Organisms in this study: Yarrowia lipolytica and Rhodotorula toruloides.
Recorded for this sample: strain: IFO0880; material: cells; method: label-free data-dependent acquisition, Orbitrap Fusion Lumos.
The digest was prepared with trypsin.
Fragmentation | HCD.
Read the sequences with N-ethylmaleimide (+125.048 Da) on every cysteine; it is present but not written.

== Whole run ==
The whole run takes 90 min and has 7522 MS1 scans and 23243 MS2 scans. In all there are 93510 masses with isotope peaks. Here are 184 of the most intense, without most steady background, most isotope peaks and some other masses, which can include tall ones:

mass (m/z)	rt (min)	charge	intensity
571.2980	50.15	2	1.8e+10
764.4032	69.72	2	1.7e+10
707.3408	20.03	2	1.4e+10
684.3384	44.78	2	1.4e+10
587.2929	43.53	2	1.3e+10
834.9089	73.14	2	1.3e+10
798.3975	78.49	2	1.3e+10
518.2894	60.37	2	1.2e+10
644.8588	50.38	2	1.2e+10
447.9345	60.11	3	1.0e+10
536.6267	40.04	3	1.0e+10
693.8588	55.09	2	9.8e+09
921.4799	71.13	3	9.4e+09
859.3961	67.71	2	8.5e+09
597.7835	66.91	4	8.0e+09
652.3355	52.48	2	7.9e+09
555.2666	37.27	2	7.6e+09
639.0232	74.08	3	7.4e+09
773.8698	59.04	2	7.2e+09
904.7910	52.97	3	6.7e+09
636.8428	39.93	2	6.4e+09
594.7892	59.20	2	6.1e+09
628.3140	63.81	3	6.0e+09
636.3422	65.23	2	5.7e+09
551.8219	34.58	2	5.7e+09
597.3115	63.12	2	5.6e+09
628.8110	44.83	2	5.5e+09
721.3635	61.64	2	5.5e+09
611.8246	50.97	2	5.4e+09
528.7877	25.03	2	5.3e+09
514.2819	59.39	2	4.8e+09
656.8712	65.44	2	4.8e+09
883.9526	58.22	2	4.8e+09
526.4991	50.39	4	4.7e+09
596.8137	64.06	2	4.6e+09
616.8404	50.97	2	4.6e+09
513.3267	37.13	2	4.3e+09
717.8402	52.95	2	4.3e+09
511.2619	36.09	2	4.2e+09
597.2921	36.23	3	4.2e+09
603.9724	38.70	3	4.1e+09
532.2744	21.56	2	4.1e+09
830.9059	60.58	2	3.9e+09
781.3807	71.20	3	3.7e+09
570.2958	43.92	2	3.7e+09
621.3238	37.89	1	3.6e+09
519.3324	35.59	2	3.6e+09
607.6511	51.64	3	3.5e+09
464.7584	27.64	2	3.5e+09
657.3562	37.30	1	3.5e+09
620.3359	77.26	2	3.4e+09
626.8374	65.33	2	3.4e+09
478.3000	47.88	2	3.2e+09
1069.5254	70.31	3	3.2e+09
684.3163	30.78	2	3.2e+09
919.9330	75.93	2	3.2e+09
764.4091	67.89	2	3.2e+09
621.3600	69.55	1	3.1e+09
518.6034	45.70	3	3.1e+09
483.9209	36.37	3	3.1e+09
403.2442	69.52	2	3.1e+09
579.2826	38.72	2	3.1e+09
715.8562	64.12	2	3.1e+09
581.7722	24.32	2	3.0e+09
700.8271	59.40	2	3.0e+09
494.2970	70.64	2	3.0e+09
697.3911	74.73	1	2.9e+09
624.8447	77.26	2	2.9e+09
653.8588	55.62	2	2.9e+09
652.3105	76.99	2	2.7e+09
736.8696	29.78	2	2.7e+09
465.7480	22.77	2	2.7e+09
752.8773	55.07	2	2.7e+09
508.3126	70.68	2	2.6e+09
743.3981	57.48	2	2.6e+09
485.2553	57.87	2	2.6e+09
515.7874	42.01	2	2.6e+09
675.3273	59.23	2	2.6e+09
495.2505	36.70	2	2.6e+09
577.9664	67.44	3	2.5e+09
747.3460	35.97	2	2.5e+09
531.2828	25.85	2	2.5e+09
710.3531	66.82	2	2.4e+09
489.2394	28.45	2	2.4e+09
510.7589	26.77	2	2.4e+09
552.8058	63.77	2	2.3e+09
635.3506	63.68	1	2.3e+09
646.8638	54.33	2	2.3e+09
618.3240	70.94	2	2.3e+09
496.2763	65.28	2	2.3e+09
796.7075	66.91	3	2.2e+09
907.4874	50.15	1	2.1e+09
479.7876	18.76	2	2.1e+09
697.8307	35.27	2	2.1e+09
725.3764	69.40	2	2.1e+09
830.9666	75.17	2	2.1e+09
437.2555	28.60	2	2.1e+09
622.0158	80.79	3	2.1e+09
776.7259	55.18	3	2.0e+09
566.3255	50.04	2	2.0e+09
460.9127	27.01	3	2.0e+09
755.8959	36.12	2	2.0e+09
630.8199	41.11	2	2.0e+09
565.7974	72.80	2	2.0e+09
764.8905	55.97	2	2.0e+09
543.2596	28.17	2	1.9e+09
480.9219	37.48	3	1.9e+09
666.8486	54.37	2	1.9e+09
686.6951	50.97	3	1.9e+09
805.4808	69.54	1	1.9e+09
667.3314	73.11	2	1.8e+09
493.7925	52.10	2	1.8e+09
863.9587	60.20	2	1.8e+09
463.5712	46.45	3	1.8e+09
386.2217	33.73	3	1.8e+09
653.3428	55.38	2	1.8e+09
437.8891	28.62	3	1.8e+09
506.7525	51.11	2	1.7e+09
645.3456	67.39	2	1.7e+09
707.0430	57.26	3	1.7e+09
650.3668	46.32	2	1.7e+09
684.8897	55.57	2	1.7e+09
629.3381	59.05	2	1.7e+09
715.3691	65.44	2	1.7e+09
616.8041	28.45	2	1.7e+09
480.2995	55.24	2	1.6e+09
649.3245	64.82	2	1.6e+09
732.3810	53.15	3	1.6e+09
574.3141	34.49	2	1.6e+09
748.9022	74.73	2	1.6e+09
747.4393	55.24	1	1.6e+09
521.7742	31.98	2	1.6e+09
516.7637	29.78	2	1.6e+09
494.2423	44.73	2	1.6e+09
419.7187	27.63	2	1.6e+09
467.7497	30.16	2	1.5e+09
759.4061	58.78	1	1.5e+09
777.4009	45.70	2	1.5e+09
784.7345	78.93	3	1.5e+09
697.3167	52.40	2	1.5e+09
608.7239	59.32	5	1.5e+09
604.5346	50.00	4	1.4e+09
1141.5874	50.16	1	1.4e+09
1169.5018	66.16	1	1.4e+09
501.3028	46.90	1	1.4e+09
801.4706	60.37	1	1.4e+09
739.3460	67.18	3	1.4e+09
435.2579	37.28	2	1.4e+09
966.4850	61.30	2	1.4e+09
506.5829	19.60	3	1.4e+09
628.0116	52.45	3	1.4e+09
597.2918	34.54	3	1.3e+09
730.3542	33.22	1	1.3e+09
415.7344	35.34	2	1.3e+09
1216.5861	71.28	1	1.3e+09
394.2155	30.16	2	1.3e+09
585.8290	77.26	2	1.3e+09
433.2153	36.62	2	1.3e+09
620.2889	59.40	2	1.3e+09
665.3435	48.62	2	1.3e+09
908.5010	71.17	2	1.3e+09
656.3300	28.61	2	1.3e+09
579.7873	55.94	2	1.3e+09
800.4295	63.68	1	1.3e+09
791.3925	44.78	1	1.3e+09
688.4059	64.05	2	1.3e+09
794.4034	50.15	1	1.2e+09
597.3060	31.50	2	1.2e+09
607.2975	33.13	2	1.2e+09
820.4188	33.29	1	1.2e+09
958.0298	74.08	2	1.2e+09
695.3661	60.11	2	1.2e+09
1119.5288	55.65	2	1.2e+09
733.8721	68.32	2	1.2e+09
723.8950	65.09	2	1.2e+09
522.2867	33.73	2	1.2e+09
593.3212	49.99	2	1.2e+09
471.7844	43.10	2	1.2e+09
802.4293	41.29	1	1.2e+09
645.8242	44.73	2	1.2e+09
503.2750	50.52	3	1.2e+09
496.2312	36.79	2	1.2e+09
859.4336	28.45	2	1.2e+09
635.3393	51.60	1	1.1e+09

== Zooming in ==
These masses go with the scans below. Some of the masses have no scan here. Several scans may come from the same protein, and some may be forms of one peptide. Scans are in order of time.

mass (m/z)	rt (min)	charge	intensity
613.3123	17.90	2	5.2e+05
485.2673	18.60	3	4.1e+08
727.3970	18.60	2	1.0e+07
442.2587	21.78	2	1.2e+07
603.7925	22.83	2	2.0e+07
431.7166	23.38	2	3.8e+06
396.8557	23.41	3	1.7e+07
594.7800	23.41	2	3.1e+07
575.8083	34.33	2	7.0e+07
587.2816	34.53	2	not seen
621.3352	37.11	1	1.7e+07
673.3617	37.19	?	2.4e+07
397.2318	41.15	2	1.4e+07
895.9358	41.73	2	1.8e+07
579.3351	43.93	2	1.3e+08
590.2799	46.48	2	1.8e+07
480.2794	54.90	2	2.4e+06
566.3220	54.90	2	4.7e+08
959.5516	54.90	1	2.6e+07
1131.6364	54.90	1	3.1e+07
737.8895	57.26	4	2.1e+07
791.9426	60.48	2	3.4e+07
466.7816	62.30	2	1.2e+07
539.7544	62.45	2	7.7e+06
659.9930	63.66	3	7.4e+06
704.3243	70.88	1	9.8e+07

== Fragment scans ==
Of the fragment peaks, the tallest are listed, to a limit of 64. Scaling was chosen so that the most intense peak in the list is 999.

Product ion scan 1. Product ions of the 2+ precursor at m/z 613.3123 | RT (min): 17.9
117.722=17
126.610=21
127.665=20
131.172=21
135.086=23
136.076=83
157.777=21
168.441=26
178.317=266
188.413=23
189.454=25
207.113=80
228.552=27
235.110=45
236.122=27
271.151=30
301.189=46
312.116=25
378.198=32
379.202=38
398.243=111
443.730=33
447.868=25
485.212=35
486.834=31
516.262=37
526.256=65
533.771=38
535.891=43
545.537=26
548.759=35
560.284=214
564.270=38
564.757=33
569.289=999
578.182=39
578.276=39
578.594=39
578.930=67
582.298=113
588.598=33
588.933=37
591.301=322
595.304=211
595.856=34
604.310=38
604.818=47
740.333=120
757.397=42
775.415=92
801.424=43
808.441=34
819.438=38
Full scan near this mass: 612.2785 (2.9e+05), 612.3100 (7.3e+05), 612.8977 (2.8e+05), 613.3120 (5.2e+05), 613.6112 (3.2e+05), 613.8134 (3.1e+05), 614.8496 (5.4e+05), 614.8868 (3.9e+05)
Annotated peaks: no assignments
Best hit: unidentified

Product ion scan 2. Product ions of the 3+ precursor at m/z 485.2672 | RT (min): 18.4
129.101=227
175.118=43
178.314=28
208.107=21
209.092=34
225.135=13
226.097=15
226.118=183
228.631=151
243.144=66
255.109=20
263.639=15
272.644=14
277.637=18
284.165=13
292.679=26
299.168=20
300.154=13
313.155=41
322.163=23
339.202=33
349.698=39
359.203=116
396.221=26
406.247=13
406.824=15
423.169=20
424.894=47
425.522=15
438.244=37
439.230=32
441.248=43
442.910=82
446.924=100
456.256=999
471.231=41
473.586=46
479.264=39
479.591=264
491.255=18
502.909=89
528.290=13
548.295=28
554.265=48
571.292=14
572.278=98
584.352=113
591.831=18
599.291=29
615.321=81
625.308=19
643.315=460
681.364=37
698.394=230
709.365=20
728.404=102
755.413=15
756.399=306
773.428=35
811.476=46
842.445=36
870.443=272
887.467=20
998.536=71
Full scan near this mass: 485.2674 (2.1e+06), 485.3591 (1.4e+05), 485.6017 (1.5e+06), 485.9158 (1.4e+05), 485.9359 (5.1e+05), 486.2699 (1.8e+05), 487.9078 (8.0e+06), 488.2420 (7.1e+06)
Annotated peaks:
175.12	y1
228.63	y4++
243.14	int NK
255.11	b2-NH3
277.64	b6-H2O++
284.17	y5-NH3++
292.68	y5++
313.16	b7-H2O++
322.16	b7++
349.70	y6++
359.20	y3
406.25	y7++
438.24	y4-H2O
439.23	y4-NH3
446.92	y13+++
456.26	y4
471.23	b5
479.26	precursor-H2O+++
479.59	precursor-NH3+++
491.26	b10-NH3++
548.30	b11++
554.27	b6-H2O
572.28	b6
584.35	y5
591.83	y12++
615.32	a7
625.31	b7-H2O
643.32	b7
681.36	y6-NH3
698.39	y6
728.40	a8
756.40	b8
811.48	y7
842.45	a9
870.44	b9
998.54	b10
Best hit: DRGAATALNKPPSR
Posterior probability: 99%
Runners-up: none in contention

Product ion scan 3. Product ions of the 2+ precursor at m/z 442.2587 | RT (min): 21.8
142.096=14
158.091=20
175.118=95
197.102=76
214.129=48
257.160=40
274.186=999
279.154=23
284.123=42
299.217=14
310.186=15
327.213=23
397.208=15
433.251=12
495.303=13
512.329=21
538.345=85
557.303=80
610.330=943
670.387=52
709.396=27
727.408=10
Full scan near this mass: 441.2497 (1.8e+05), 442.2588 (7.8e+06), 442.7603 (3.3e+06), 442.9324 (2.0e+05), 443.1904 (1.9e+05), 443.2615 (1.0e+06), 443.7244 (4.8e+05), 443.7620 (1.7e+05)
Annotated peaks:
158.09	y1-NH3
175.12	y1
197.10	b2-NH3
214.13	b2
257.16	y2-NH3
274.19	y2
279.15	y5++
284.12	int PAD
299.22	a3
310.19	b3-NH3
327.21	b3
397.21	int LPAD
433.25	precursor-H2O++
495.30	b5
557.30	y5
610.33	b6
670.39	y6
709.40	b7
Best hit: GRLPADVR
Posterior probability: 99%
Runners-up: none in contention

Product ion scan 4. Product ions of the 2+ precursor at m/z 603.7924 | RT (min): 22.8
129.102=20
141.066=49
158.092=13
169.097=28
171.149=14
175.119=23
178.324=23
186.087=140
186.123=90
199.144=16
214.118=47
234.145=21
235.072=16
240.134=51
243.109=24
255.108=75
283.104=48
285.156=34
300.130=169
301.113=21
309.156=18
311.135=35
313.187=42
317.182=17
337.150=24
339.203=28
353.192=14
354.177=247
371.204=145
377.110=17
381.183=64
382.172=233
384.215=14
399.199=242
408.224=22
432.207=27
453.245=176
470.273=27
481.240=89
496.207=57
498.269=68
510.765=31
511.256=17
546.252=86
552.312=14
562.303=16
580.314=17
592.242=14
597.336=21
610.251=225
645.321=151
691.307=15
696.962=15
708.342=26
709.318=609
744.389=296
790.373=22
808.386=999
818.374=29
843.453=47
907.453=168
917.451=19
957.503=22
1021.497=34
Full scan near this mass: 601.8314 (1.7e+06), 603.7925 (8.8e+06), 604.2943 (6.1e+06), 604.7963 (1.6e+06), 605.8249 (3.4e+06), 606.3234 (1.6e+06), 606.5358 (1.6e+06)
Annotated peaks:
129.10	y1-H2O
158.09	a3
171.15	int VV-CO
186.09	b3
186.12	int NV-CO
199.14	int VV
214.12	int NV
234.15	y2
243.11	int GAN
283.10	b4-NH3
285.16	int ANV
300.13	b4
313.19	int NVV
317.18	y3-CH4SO
371.20	a5
377.11	int NDM(+15.99)
381.18	y3
382.17	b5-NH3
399.20	b5
432.21	y4-CH4SO
470.27	a6
481.24	b6-NH3
496.21	y4
498.27	b6
511.26	y9++
546.25	y5-CH4SO
580.31	b7-NH3
592.24	y5-H2O
597.34	b7
610.25	y5
645.32	y6-CH4SO
691.31	y6-H2O
709.32	y6
744.39	y7-CH4SO
790.37	y7-H2O
808.39	y7
843.45	y8-CH4SO
907.45	y8
957.50	y9-CH4SO
1021.50	y9
Best hit: GGANVVVNDM(+15.99)SK
Posterior probability: 99%
Runners-up: none in contention

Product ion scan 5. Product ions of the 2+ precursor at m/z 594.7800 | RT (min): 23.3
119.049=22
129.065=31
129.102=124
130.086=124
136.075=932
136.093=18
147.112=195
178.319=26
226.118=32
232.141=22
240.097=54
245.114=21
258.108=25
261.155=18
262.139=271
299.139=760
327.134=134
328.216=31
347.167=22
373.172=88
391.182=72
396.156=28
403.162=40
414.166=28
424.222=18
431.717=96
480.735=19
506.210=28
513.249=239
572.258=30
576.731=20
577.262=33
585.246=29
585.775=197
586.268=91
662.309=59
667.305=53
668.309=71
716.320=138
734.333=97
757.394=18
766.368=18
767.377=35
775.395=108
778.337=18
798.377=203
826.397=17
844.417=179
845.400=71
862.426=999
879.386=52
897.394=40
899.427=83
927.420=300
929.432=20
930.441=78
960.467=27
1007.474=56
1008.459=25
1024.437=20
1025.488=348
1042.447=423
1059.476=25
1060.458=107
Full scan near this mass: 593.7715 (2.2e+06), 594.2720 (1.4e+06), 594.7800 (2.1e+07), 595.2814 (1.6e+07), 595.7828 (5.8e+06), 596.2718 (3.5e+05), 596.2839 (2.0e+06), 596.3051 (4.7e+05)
Annotated peaks:
129.10	y1-H2O
130.09	y1-NH3
136.08	immonium Y
147.11	y1
245.11	y2-NH3
262.14	y2
299.14	a2
327.13	b2
373.17	y3-H2O
391.18	y3
396.16	b3-H2O
414.17	b3
431.72	y7++
506.21	y4
513.25	y8++
585.78	precursor-H2O++
586.27	precursor-NH3++
662.31	y5
775.40	y6
798.38	b6
844.42	y7-H2O
845.40	y7-NH3
862.43	y7
899.43	a7
927.42	b7
1007.47	y8-H2O
1008.46	y8-NH3
1024.44	b8-H2O
1025.49	y8
1042.45	b8
Best hit: YYSIRDEDK
Posterior probability: 99%
Runners-up: none in contention

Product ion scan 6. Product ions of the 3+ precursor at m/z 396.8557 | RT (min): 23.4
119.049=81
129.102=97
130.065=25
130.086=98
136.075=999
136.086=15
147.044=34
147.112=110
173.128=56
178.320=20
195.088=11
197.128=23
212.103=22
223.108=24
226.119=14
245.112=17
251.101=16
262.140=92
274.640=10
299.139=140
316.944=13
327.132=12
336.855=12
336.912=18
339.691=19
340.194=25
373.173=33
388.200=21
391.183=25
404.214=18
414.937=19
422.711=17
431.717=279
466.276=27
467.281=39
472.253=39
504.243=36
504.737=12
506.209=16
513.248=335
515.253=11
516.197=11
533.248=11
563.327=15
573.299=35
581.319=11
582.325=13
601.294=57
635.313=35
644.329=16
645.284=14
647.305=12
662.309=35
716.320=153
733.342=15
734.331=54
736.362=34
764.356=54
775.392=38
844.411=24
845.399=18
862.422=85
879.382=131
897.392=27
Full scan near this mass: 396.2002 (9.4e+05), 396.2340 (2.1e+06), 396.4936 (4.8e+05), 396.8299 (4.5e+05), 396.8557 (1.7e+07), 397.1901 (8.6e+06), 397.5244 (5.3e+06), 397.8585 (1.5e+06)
The same neutral mass as scan 5, in a different charge state and at about the same time. The peaks in common include that scan's y2, y3, y4, y5, y6, y7, y7++ and y8++.
Annotated peaks:
129.10	y1-H2O
130.09	y1-NH3
136.08	immonium Y
147.11	y1
223.11	int YS-CO
245.11	y2-NH3
251.10	int YS
262.14	y2
299.14	a2
327.13	b2
373.17	y3-H2O
388.20	y6++
391.18	y3
422.71	y7-H2O++
431.72	y7++
472.25	int SIRD
504.24	y8-H2O++
504.74	y8-NH3++
506.21	y4
513.25	y8++
645.28	y5-NH3
662.31	y5
775.39	y6
844.41	y7-H2O
845.40	y7-NH3
862.42	y7
Best hit: YYSIRDEDK
Posterior probability: 99%
Runners-up: none in contention

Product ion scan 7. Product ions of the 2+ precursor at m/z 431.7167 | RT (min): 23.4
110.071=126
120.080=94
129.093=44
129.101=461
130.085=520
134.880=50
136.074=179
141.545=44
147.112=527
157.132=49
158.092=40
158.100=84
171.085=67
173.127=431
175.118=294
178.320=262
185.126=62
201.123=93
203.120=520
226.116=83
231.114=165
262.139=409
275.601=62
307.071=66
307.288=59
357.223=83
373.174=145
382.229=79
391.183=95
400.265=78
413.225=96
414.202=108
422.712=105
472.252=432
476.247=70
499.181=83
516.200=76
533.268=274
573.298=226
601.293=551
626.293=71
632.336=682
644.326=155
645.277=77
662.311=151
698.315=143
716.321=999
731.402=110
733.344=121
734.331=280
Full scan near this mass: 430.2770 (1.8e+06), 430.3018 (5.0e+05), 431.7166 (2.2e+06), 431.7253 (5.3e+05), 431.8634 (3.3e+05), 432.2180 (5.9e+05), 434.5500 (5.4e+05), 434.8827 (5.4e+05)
Relative to scan 6, the neutral mass is about 326.13 Da lighter. Recurring here: scan 6's y1, y2, y3 and y5.
Annotated peaks:
129.10	y1-H2O
130.09	y1-NH3
147.11	y1
173.13	a2
201.12	b2
262.14	y2
357.22	b3
373.17	y3-H2O
391.18	y3
422.71	precursor-H2O++
472.25	b4
516.20	int RDED
573.30	a5
601.29	b5
645.28	y5-NH3
662.31	y5
698.32	b6-H2O
716.32	b6
Best hit: SIRDEDK
Posterior probability: 95%
Runners-up: none in contention

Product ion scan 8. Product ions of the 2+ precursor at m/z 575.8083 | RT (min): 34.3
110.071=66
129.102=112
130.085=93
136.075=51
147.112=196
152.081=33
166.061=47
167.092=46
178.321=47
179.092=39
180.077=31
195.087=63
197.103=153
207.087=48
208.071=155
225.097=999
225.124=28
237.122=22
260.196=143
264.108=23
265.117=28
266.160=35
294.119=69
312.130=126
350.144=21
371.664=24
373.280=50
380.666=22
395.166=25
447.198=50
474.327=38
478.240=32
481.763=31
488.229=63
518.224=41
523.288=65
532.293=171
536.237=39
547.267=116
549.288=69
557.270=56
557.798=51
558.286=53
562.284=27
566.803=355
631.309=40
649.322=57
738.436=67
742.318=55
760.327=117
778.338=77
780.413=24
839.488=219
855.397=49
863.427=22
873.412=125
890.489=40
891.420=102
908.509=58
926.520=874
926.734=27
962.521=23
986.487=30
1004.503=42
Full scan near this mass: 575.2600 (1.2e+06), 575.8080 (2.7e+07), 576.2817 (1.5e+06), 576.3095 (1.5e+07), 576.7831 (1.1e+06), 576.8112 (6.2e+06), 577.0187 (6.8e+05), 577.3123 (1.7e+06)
Annotated peaks:
110.07	immonium H
129.10	y1-H2O
130.09	y1-NH3
136.08	immonium Y
147.11	y1
197.10	a2
207.09	b2-H2O
225.10	b2
237.12	int TY-CO
260.20	y2
265.12	int TY
294.12	b3-H2O
312.13	b3
373.28	y3
380.67	b7-H2O++
395.17	b4-H2O
474.33	y4
523.29	y9-H2O++
532.29	y9++
566.80	precursor-H2O++
738.44	y6
760.33	b7-H2O
778.34	b7
839.49	y7
863.43	a8
873.41	b8-H2O
891.42	b8
908.51	y8-H2O
926.52	y8
986.49	b9-H2O
1004.50	b9
Best hit: SHSTYTTLLK
Posterior probability: 99%
Runners-up: none in contention

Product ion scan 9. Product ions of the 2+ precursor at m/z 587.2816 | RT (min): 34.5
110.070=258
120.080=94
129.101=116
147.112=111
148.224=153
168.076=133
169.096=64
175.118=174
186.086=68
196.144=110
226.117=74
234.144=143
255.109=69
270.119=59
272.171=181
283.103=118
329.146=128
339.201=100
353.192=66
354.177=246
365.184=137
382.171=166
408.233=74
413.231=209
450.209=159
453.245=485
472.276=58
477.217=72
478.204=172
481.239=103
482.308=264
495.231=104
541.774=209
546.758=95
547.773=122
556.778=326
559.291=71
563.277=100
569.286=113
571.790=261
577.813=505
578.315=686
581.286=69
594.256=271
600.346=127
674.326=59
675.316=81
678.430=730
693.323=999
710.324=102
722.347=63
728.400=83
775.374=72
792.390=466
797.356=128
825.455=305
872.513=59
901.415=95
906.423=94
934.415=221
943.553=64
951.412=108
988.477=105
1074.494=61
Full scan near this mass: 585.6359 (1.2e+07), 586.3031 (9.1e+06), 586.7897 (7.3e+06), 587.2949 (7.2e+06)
Against scan 4, the neutral mass is about 33.02 Da lighter. Recurring here: scan 4's b3 and y2. Moved by the same mass: that scan's y9 to 988.48.
Annotated peaks:
129.10	y1-H2O
147.11	y1
168.08	b3-H2O
186.09	b3
234.14	y2
255.11	a4
283.10	b4
329.15	int VND
354.18	a5
365.18	y3
382.17	b5
453.25	a6
481.24	b6
563.28	b7-NH3
594.26	y5
675.32	y6-H2O
693.32	y6
775.37	y7-NH3
792.39	y7
988.48	y9
Best hit: GGAN(-17.03)VVVNDMSK
Posterior probability: 75%
Runners-up: none in contention

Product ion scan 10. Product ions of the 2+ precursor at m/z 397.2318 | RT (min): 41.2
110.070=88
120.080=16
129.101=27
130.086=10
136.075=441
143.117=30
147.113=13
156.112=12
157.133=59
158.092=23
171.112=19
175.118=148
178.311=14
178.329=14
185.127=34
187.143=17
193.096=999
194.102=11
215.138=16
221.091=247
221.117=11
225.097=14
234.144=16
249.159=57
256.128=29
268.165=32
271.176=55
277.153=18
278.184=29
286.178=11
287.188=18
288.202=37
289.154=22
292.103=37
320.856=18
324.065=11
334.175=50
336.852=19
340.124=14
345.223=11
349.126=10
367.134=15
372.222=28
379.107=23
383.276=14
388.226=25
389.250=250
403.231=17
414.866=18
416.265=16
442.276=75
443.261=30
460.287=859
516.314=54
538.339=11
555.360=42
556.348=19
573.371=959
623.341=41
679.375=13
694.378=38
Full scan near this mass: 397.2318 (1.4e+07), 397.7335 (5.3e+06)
Annotated peaks:
136.08	immonium Y
157.13	int LA-CO
158.09	y1-NH3
175.12	y1
185.13	int LA
187.14	int TL-CO
193.10	a2
215.14	int TL
221.09	b2
249.16	int YL-CO
271.18	y2-NH3
277.15	int YL
278.18	y5-H2O++
287.19	y5++
288.20	y2
334.18	b3
372.22	y3-NH3
388.23	precursor-H2O++
389.25	y3
442.28	y4-H2O
443.26	y4-NH3
460.29	y4
555.36	y5-H2O
556.35	y5-NH3
573.37	y5
Best hit: GYLATLR
Posterior probability: 80%
Runners-up: none in contention

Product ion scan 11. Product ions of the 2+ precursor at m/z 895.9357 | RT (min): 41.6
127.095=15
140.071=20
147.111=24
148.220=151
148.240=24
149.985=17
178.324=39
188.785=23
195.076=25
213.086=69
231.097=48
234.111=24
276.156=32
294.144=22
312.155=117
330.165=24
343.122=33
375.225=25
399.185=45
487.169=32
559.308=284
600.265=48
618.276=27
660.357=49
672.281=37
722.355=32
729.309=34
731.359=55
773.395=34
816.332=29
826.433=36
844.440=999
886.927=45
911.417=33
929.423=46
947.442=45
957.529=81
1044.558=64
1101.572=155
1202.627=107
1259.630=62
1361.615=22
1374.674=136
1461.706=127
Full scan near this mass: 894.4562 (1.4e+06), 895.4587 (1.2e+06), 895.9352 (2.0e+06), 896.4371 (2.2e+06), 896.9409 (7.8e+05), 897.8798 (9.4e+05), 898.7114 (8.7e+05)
Annotated peaks:
147.11	y1
213.09	b2-H2O
231.10	b2
276.16	y2
312.16	b3-H2O
330.17	b3
375.23	y3
399.19	b4-H2O
559.31	y5
660.36	y6
672.28	b7-H2O
722.36	y15-H2O++
729.31	b8-H2O
731.36	y15++
816.33	b9-H2O
826.43	y8-H2O
844.44	y8
886.93	precursor-H2O++
929.42	b10-H2O
947.44	b10
957.53	y9
1044.56	y10
1101.57	y11
1202.63	y12
1259.63	y13
1374.67	y14
1461.71	y15
Best hit: ETVSN(+0.98)GTGSIPSTPSVEK
Posterior probability: 99%
Runners-up: none in contention

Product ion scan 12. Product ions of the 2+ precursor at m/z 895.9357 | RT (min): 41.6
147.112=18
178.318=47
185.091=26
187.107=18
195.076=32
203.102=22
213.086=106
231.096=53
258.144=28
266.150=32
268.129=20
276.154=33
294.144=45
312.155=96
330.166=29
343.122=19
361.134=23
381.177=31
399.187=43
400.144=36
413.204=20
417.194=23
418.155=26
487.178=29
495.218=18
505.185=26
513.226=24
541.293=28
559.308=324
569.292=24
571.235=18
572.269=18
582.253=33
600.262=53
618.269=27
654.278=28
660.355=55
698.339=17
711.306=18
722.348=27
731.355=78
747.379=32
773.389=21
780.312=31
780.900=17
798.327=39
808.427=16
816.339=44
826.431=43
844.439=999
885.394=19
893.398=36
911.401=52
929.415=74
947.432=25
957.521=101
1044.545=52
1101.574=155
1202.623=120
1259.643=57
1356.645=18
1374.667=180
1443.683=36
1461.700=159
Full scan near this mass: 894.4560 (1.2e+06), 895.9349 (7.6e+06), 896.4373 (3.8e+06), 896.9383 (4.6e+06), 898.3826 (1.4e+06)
The same precursor as scan 11 and at about the same time. The peaks in common include that scan's y9, y10, y11, y12, y13, y14, y15 and y15++.
Annotated peaks:
147.11	y1
185.09	int PS
187.11	int VS
203.10	a2
213.09	b2-H2O
231.10	b2
258.14	y2-H2O
276.15	y2
312.16	b3-H2O
330.17	b3
361.13	int SN(+0.98)GT
399.19	b4-H2O
413.20	int PSVE
417.19	b4
541.29	y5-H2O
559.31	y5
569.29	int PSTPSV
571.24	b6-H2O
660.36	y6
722.35	y15-H2O++
731.36	y15++
747.38	y7
816.34	b9-H2O
826.43	y8-H2O
844.44	y8
929.42	b10-H2O
947.43	b10
957.52	y9
1044.55	y10
1101.57	y11
1202.62	y12
1259.64	y13
1356.65	y14-H2O
1374.67	y14
1443.68	y15-H2O
1461.70	y15
Best hit: ETVSN(+0.98)GTGSIPSTPSVEK
Posterior probability: 99%
Runners-up: none in contention

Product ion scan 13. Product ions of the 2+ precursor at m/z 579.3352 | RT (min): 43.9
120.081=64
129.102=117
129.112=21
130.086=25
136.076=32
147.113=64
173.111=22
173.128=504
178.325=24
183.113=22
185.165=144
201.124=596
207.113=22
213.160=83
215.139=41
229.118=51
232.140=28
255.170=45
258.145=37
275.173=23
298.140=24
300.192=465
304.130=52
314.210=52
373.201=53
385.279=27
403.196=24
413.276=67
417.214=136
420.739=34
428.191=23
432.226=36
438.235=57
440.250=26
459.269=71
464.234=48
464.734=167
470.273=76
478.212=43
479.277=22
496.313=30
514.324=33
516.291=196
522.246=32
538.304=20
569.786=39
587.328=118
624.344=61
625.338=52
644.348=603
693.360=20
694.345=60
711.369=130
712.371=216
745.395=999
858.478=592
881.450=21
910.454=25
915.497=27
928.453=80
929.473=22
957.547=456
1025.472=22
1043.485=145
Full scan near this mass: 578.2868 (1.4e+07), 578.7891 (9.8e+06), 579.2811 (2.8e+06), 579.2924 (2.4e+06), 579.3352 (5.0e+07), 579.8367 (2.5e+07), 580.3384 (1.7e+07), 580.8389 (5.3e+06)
Annotated peaks:
173.13	a2
183.11	b2-H2O
185.17	int VI-CO
201.12	b2
213.16	int VI
215.14	int IT
232.14	y2
300.19	b3
314.21	int VIT
373.20	y9++
385.28	a4
413.28	b4
420.74	y10-H2O++
459.27	y5
470.27	y11-H2O++
479.28	y11++
496.31	b5-H2O
514.32	b5
516.29	y6
587.33	y7
644.35	y8
745.40	y9
858.48	y10
957.55	y11
Best hit: TVVITGAGGGLGR
Posterior probability: 99%
Runners-up: none in contention

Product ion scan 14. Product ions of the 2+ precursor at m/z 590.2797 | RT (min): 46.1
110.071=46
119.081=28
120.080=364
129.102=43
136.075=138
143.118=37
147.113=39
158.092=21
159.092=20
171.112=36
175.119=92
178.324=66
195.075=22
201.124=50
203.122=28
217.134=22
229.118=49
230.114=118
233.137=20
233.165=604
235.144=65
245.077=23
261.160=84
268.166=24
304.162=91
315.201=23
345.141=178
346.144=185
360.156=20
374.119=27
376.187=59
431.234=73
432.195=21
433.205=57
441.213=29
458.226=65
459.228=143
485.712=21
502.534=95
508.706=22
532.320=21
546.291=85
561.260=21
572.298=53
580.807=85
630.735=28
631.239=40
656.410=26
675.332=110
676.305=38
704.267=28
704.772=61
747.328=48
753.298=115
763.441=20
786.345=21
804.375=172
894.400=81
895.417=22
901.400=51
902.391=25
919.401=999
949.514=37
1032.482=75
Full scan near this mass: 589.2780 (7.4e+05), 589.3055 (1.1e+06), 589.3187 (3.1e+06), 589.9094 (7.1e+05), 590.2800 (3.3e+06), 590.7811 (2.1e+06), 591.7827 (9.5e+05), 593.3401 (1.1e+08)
Annotated peaks:
120.08	immonium F
158.09	y1-NH3
175.12	y1
201.12	int ID-CO
229.12	int ID
233.17	a2
245.08	int DE
261.16	b2
304.16	y2
374.12	int DEE
376.19	b3
433.21	y3
546.29	y4
675.33	y5
804.38	y6
919.40	y7
1032.48	y8
Best hit: FIDEELEER
Posterior probability: 99%
Runners-up: none in contention

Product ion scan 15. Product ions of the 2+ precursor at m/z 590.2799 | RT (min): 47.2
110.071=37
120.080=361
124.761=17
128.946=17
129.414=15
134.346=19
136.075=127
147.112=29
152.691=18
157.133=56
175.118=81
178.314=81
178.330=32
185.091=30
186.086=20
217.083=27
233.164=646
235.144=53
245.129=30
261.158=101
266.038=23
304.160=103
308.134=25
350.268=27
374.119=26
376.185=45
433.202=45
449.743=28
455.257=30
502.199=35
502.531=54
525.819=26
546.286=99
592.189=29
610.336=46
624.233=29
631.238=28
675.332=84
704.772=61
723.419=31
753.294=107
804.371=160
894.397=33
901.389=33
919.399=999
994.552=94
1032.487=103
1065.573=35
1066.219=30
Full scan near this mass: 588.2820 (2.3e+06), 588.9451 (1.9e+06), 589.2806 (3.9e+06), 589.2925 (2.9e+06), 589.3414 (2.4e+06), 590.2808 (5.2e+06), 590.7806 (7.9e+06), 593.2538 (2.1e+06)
The same precursor as scan 14. The peaks in common include that scan's y1, y2, y3, y4, y5, y6, y7 and y8.
Annotated peaks:
120.08	immonium F
175.12	y1
233.16	a2
261.16	b2
304.16	y2
374.12	int DEE
376.19	b3
433.20	y3
546.29	y4
675.33	y5
804.37	y6
901.39	y7-H2O
919.40	y7
1032.49	y8
Best hit: FIDEELEER
Posterior probability: 99%
Runners-up: none in contention

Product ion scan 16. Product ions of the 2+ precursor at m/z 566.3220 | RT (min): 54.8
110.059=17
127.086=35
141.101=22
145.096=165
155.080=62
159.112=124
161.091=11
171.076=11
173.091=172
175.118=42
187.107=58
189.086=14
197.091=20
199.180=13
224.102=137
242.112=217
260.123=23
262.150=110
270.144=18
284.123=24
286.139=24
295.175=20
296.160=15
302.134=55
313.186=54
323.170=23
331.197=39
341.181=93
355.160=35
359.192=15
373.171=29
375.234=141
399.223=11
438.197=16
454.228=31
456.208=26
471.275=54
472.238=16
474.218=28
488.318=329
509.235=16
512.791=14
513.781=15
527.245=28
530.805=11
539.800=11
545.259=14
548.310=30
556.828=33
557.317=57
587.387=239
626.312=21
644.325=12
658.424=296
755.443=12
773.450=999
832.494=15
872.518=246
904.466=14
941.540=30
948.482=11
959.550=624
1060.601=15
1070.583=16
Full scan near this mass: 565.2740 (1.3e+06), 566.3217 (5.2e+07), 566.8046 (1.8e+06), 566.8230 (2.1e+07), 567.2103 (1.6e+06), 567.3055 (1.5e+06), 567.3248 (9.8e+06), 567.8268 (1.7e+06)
Annotated peaks:
145.10	a2
155.08	b2-H2O
159.11	int SV-CO
161.09	int TS-CO
171.08	int TS-H2O
173.09	b2
175.12	y1
187.11	int SV
189.09	int TS
242.11	b3-H2O
260.12	b3
262.15	y2
284.12	int SVD-H2O
286.14	int VDA
302.13	int SVD
331.20	a4
341.18	b4-H2O
359.19	b4
373.17	int SVDA
375.23	y3
399.22	int DAVL
456.21	b5-H2O
471.28	y9-H2O++
474.22	b5
488.32	y4
527.25	b6-H2O
530.81	y10++
545.26	b6
557.32	precursor-H2O++
587.39	y5
626.31	b7-H2O
644.33	b7
658.42	y6
755.44	y7-H2O
773.45	y7
872.52	y8
941.54	y9-H2O
959.55	y9
1060.60	y10
Best hit: ATSVDAVLLSR
Posterior probability: 99%
Runners-up: none in contention

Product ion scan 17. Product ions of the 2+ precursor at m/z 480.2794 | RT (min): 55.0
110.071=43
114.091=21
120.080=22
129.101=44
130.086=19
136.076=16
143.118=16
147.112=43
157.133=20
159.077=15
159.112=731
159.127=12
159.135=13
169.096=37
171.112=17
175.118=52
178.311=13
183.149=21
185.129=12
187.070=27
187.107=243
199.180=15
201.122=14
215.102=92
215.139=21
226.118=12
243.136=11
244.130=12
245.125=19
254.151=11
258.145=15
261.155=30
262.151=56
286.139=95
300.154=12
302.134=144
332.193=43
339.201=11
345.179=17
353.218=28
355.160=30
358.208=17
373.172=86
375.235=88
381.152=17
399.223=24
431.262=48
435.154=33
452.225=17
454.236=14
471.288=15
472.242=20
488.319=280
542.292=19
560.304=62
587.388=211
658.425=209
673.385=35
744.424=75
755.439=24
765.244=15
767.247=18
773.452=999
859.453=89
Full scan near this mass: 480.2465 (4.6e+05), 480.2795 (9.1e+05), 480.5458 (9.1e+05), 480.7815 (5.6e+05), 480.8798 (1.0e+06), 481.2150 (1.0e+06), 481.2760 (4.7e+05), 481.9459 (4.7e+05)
Relative to scan 16, the neutral mass is about 172.09 Da lighter. The two peak together, so the shorter may have broken off the longer in the ion source. Recurring here: that scan's y1, y2, y3, y4, y5, y6 and y7. Moved by the same mass: that scan's b4 to 187.11 (b2 here), b5 to 302.13 (b3 here), b6 to 373.17 (b4 here), b7 to 472.24 (b5 here).
Annotated peaks:
143.12	int AV-CO
159.08	int DA-CO
159.11	a2
169.10	b2-H2O
171.11	int AV
175.12	y1
187.07	int DA
187.11	b2
201.12	int LS
215.10	int VD
245.13	y2-NH3
262.15	y2
286.14	int VDA
302.13	b3
345.18	a4
355.16	b4-H2O
358.21	y3-NH3
373.17	b4
375.24	y3
399.22	int DAVL
471.29	y4-NH3
472.24	b5
488.32	y4
587.39	y5
658.43	y6
755.44	y7-H2O
773.45	y7
Best hit: SVDAVLLSR
Posterior probability: 99%
Runners-up: none in contention

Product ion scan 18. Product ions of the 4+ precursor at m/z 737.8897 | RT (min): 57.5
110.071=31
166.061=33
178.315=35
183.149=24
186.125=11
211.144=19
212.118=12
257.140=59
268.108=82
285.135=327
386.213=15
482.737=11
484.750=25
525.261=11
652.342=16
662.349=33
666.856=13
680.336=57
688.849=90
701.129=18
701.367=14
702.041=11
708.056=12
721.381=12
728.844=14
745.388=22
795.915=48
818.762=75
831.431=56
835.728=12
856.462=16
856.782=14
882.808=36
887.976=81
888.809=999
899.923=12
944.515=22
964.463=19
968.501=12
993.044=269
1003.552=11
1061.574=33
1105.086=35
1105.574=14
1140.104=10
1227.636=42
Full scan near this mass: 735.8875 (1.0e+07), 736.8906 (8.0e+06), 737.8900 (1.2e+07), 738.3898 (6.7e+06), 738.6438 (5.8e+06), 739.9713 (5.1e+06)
Annotated peaks:
110.07	immonium H
183.15	int PI-CO
211.14	int PI
257.14	a2
285.14	b2
386.21	y4
482.74	b9++
484.75	y9++
666.86	y26++++
680.34	y13-NH3++
688.85	y13++
708.06	y20+++
721.38	b14-H2O++
745.39	y14++
795.92	y15++
818.76	y24+++
831.43	y16++
856.46	y25+++
887.98	y17++
888.81	y26+++
944.52	y18++
964.46	b9
968.50	y9
993.04	y19++
1061.57	y20++
1105.09	y21++
1227.64	y24++
Best hit: FHPISSASHPILATLPPVDRPAEEGGPR
Posterior probability: 99%
Runners-up: none in contention

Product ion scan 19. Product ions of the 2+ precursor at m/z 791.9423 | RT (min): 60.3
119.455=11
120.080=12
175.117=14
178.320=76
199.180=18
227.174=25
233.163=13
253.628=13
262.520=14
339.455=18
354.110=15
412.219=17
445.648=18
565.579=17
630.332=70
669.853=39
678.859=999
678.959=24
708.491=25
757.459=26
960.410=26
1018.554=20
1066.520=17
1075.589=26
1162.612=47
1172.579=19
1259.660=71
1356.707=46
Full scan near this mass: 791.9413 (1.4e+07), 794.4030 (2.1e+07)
Annotated peaks:
175.12	y1
199.18	a2
227.17	b2
630.33	y13++
669.85	y14-H2O++
678.86	y14++
757.46	y7
1018.55	y10
1075.59	y11
1162.61	y12
1259.66	y13
1356.71	y14
Best hit: ILPPSGSSSPLSTALR
Posterior probability: 90%
Runners-up: none in contention

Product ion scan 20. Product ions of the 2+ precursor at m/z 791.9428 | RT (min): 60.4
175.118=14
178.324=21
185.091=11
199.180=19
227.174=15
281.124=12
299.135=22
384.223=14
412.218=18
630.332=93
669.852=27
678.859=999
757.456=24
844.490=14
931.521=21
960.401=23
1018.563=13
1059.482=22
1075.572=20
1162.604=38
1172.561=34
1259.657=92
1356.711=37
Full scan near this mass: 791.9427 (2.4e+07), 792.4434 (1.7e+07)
The same precursor as scan 19 and at about the same time. The peaks in common include that scan's y1, y7, y11, y12, y13, y13++, y14 and y14++.
Annotated peaks:
175.12	y1
185.09	int PS
199.18	a2
227.17	b2
630.33	y13++
669.85	y14-H2O++
678.86	y14++
757.46	y7
844.49	y8
931.52	y9
1075.57	y11
1162.60	y12
1259.66	y13
1356.71	y14
Best hit: ILPPSGSSSPLSTALR
Posterior probability: 99%
Runners-up: none in contention

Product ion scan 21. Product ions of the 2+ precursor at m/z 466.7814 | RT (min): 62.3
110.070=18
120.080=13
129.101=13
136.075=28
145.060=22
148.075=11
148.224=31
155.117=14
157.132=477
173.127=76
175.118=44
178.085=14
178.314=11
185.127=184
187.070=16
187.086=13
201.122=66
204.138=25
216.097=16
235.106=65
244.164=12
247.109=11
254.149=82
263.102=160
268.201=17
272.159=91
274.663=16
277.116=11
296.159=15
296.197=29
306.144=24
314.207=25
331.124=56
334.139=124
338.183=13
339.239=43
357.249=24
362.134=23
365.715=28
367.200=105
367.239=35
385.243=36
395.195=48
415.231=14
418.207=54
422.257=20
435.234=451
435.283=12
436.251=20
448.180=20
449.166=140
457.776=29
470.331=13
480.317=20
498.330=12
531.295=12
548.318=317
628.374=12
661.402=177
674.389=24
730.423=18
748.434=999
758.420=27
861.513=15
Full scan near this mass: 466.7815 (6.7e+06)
Annotated peaks:
136.08	immonium Y
157.13	a2
173.13	int LS-CO
175.12	y1
185.13	b2
201.12	int LS
244.16	a3
254.15	b3-H2O
272.16	b3
274.66	y4++
296.20	int LSL-H2O
314.21	int LSL
338.18	y2
357.25	a4
365.72	y6-H2O++
367.24	b4-H2O
385.24	b4
418.21	y3-NH3
422.26	y7-H2O++
435.23	y3
457.78	precursor-H2O++
470.33	a5
480.32	b5-H2O
498.33	b5
531.30	y4-NH3
548.32	y4
661.40	y5
730.42	y6-H2O
748.43	y6
861.51	y7
Best hit: ALSLLPYR
Posterior probability: 99%
Runners-up: none in contention

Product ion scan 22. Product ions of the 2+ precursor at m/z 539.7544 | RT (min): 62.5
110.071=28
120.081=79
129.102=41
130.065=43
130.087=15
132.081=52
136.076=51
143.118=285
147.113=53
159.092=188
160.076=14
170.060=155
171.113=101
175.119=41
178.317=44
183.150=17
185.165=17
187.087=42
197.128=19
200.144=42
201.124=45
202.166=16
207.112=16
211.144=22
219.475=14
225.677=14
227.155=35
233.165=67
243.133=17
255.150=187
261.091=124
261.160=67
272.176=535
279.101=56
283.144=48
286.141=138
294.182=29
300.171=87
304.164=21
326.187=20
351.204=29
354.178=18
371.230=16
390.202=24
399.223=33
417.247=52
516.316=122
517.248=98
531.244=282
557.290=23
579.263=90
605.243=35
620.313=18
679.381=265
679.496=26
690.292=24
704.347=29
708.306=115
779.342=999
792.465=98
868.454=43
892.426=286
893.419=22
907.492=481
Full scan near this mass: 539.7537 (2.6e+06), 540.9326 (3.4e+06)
Annotated peaks:
120.08	immonium F
129.10	y1-H2O
130.09	y1-NH3
147.11	y1
159.09	immonium W
272.18	a2
294.18	y2
300.17	b2
351.20	y3
531.24	precursor-NH3++
579.26	y4
690.29	y5-H2O
708.31	y5
779.34	y6
892.43	y7
Best hit: WIAECGFK
Posterior probability: 99%
Runners-up: none in contention

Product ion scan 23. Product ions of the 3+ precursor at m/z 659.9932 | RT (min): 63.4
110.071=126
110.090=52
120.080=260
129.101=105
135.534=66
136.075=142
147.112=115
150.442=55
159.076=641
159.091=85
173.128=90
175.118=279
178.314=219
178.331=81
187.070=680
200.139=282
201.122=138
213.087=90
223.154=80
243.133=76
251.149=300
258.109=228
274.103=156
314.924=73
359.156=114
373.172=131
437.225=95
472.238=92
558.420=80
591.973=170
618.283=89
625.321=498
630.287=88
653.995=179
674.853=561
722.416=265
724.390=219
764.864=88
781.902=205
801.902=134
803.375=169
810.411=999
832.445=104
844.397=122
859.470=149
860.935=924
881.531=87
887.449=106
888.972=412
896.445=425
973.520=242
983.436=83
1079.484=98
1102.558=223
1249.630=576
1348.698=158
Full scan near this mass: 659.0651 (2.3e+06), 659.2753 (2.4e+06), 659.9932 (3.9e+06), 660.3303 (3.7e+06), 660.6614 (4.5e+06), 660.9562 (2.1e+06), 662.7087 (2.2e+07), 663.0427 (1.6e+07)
Annotated peaks:
110.07	immonium H
120.08	immonium F
159.08	a2
173.13	int TV-CO
175.12	y1
187.07	b2
201.12	int TV
258.11	b3
274.10	int TGD
359.16	b4
373.17	int TGDV
625.32	y10++
654.00	precursor-H2O+++
674.85	y11++
722.42	y6
724.39	y12++
781.90	y13++
801.90	y14-NH3++
810.41	y14++
859.47	y7
860.94	y15++
887.45	y16-H2O++
896.45	y16++
973.52	y8
1102.56	y9
1249.63	y10
1348.70	y11
Best hit: DAATGDVVFENHSTVFIR
Posterior probability: 99%
Runners-up: none in contention

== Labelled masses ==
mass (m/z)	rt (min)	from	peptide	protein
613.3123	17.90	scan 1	unassigned	-
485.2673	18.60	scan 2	DRGAATALNKPPSR	Putative multifunctional beta-oxidation protein (A0A2S9ZWJ2)
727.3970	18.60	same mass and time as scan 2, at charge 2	DRGAATALNKPPSR	Putative multifunctional beta-oxidation protein (A0A2S9ZWJ2)
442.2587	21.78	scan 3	GRLPADVR	Conserved oligomeric Golgi complex subunit 2 (A0A2T0AJ28)
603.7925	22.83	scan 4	GGANVVVNDM(+15.99)SK	Putative multifunctional beta-oxidation protein (A0A2S9ZWJ2)
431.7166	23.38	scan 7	SIRDEDK	P-loop containing nucleoside triphosphate hydrolase protein (A0A0K3CKU9)
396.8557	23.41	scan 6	YYSIRDEDK	P-loop containing nucleoside triphosphate hydrolase protein (A0A0K3CKU9)
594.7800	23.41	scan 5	YYSIRDEDK	P-loop containing nucleoside triphosphate hydrolase protein (A0A0K3CKU9)
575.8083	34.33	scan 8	SHSTYTTLLK	Conserved oligomeric Golgi complex subunit 2 (A0A2T0AJ28)
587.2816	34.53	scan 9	GGAN(-17.03)VVVNDMSK (uncertain)	Putative multifunctional beta-oxidation protein (A0A2S9ZWJ2), if the peptide is right
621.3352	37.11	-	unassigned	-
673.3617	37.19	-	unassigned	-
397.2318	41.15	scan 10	GYLATLR (uncertain)	Conserved oligomeric Golgi complex subunit 2 (A0A2T0AJ28), if the peptide is right
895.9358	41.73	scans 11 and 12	ETVSN(+0.98)GTGSIPSTPSVEK	Uridine kinase (A0A0K3C6A2)
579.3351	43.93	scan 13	TVVITGAGGGLGR	Putative multifunctional beta-oxidation protein (A0A2S9ZWJ2)
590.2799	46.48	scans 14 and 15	FIDEELEER	P-loop containing nucleoside triphosphate hydrolase protein (A0A0K3CKU9)
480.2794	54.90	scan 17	SVDAVLLSR	BY PROTMAP: gi|472585968|gb|EMS23510.1| mitochondrial small subunit ribosomal protein S28 [Rhodosporidium toruloides NP11] gi|647395634|emb|CDR37213.1| RHTO0S02e12090g1_1 [Rhodosporidium toruloides] (A0A0K3CAI3)
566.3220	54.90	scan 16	ATSVDAVLLSR	BY PROTMAP: gi|472585968|gb|EMS23510.1| mitochondrial small subunit ribosomal protein S28 [Rhodosporidium toruloides NP11] gi|647395634|emb|CDR37213.1| RHTO0S02e12090g1_1 [Rhodosporidium toruloides] (A0A0K3CAI3)
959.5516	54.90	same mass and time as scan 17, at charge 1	SVDAVLLSR	BY PROTMAP: gi|472585968|gb|EMS23510.1| mitochondrial small subunit ribosomal protein S28 [Rhodosporidium toruloides NP11] gi|647395634|emb|CDR37213.1| RHTO0S02e12090g1_1 [Rhodosporidium toruloides] (A0A0K3CAI3)
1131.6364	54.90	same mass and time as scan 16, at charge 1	ATSVDAVLLSR	BY PROTMAP: gi|472585968|gb|EMS23510.1| mitochondrial small subunit ribosomal protein S28 [Rhodosporidium toruloides NP11] gi|647395634|emb|CDR37213.1| RHTO0S02e12090g1_1 [Rhodosporidium toruloides] (A0A0K3CAI3)
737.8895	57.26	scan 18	FHPISSASHPILATLPPVDRPAEEGGPR	P-loop containing nucleoside triphosphate hydrolase protein (A0A0K3CKU9)
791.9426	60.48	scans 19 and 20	ILPPSGSSSPLSTALR	Proteasome assembly chaperone 2 (A0A0K3CG00)
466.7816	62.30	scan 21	ALSLLPYR	Uridine kinase (A0A0K3C6A2)
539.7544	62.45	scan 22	WIAECGFK	Proteasome assembly chaperone 2 (A0A0K3CG00)
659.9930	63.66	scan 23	DAATGDVVFENHSTVFIR	Putative multifunctional beta-oxidation protein (A0A2S9ZWJ2)
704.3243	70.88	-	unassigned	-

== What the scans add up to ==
- Scans 2, 4, 13 and 23: 4 peptides of Putative multifunctional beta-oxidation protein (AAT19DRAFT_11362, A0A2S9ZWJ2). These scans cover residues 11-23, 330-341, 732-749 and 762-775 of its 890 residues. Scan 9 may belong here too.
- Scans 3 and 8: 2 peptides of Conserved oligomeric Golgi complex subunit 2 (AAT19DRAFT_9067, A0A2T0AJ28). These scans cover residues 473-482 and 656-663 of its 856 residues. Scan 10 may belong here too.
- Scans 5, 6, 7, 14, 15 and 18: 4 peptides of P-loop containing nucleoside triphosphate hydrolase protein (FGENESH: predicted gene_9.292, A0A0K3CKU9). These scans cover residues 98-125, 155-163 and 530-538 of its 570 residues.
- Scans 11, 12 and 21: 2 peptides of Uridine kinase (FGENESH: predicted gene_1.234, A0A0K3C6A2). These scans cover residues 273-290 and 357-364 of its 551 residues.
- Scans 16 and 17: 2 peptides of BY PROTMAP: gi|472585968|gb|EMS23510.1| mitochondrial small subunit ribosomal protein S28 [Rhodosporidium toruloides NP11] gi|647395634|emb|CDR37213.1| RHTO0S02e12090g1_1 [Rhodosporidium toruloides] (FGENESH: predicted gene_5.165, A0A0K3CAI3). These scans cover residues 189-199 of its 337 residues.
- Scans 19, 20 and 22: 2 peptides of Proteasome assembly chaperone 2 (FGENESH: predicted gene_6.285, A0A0K3CG00). These scans cover residues 112-119 and 146-161 of its 297 residues.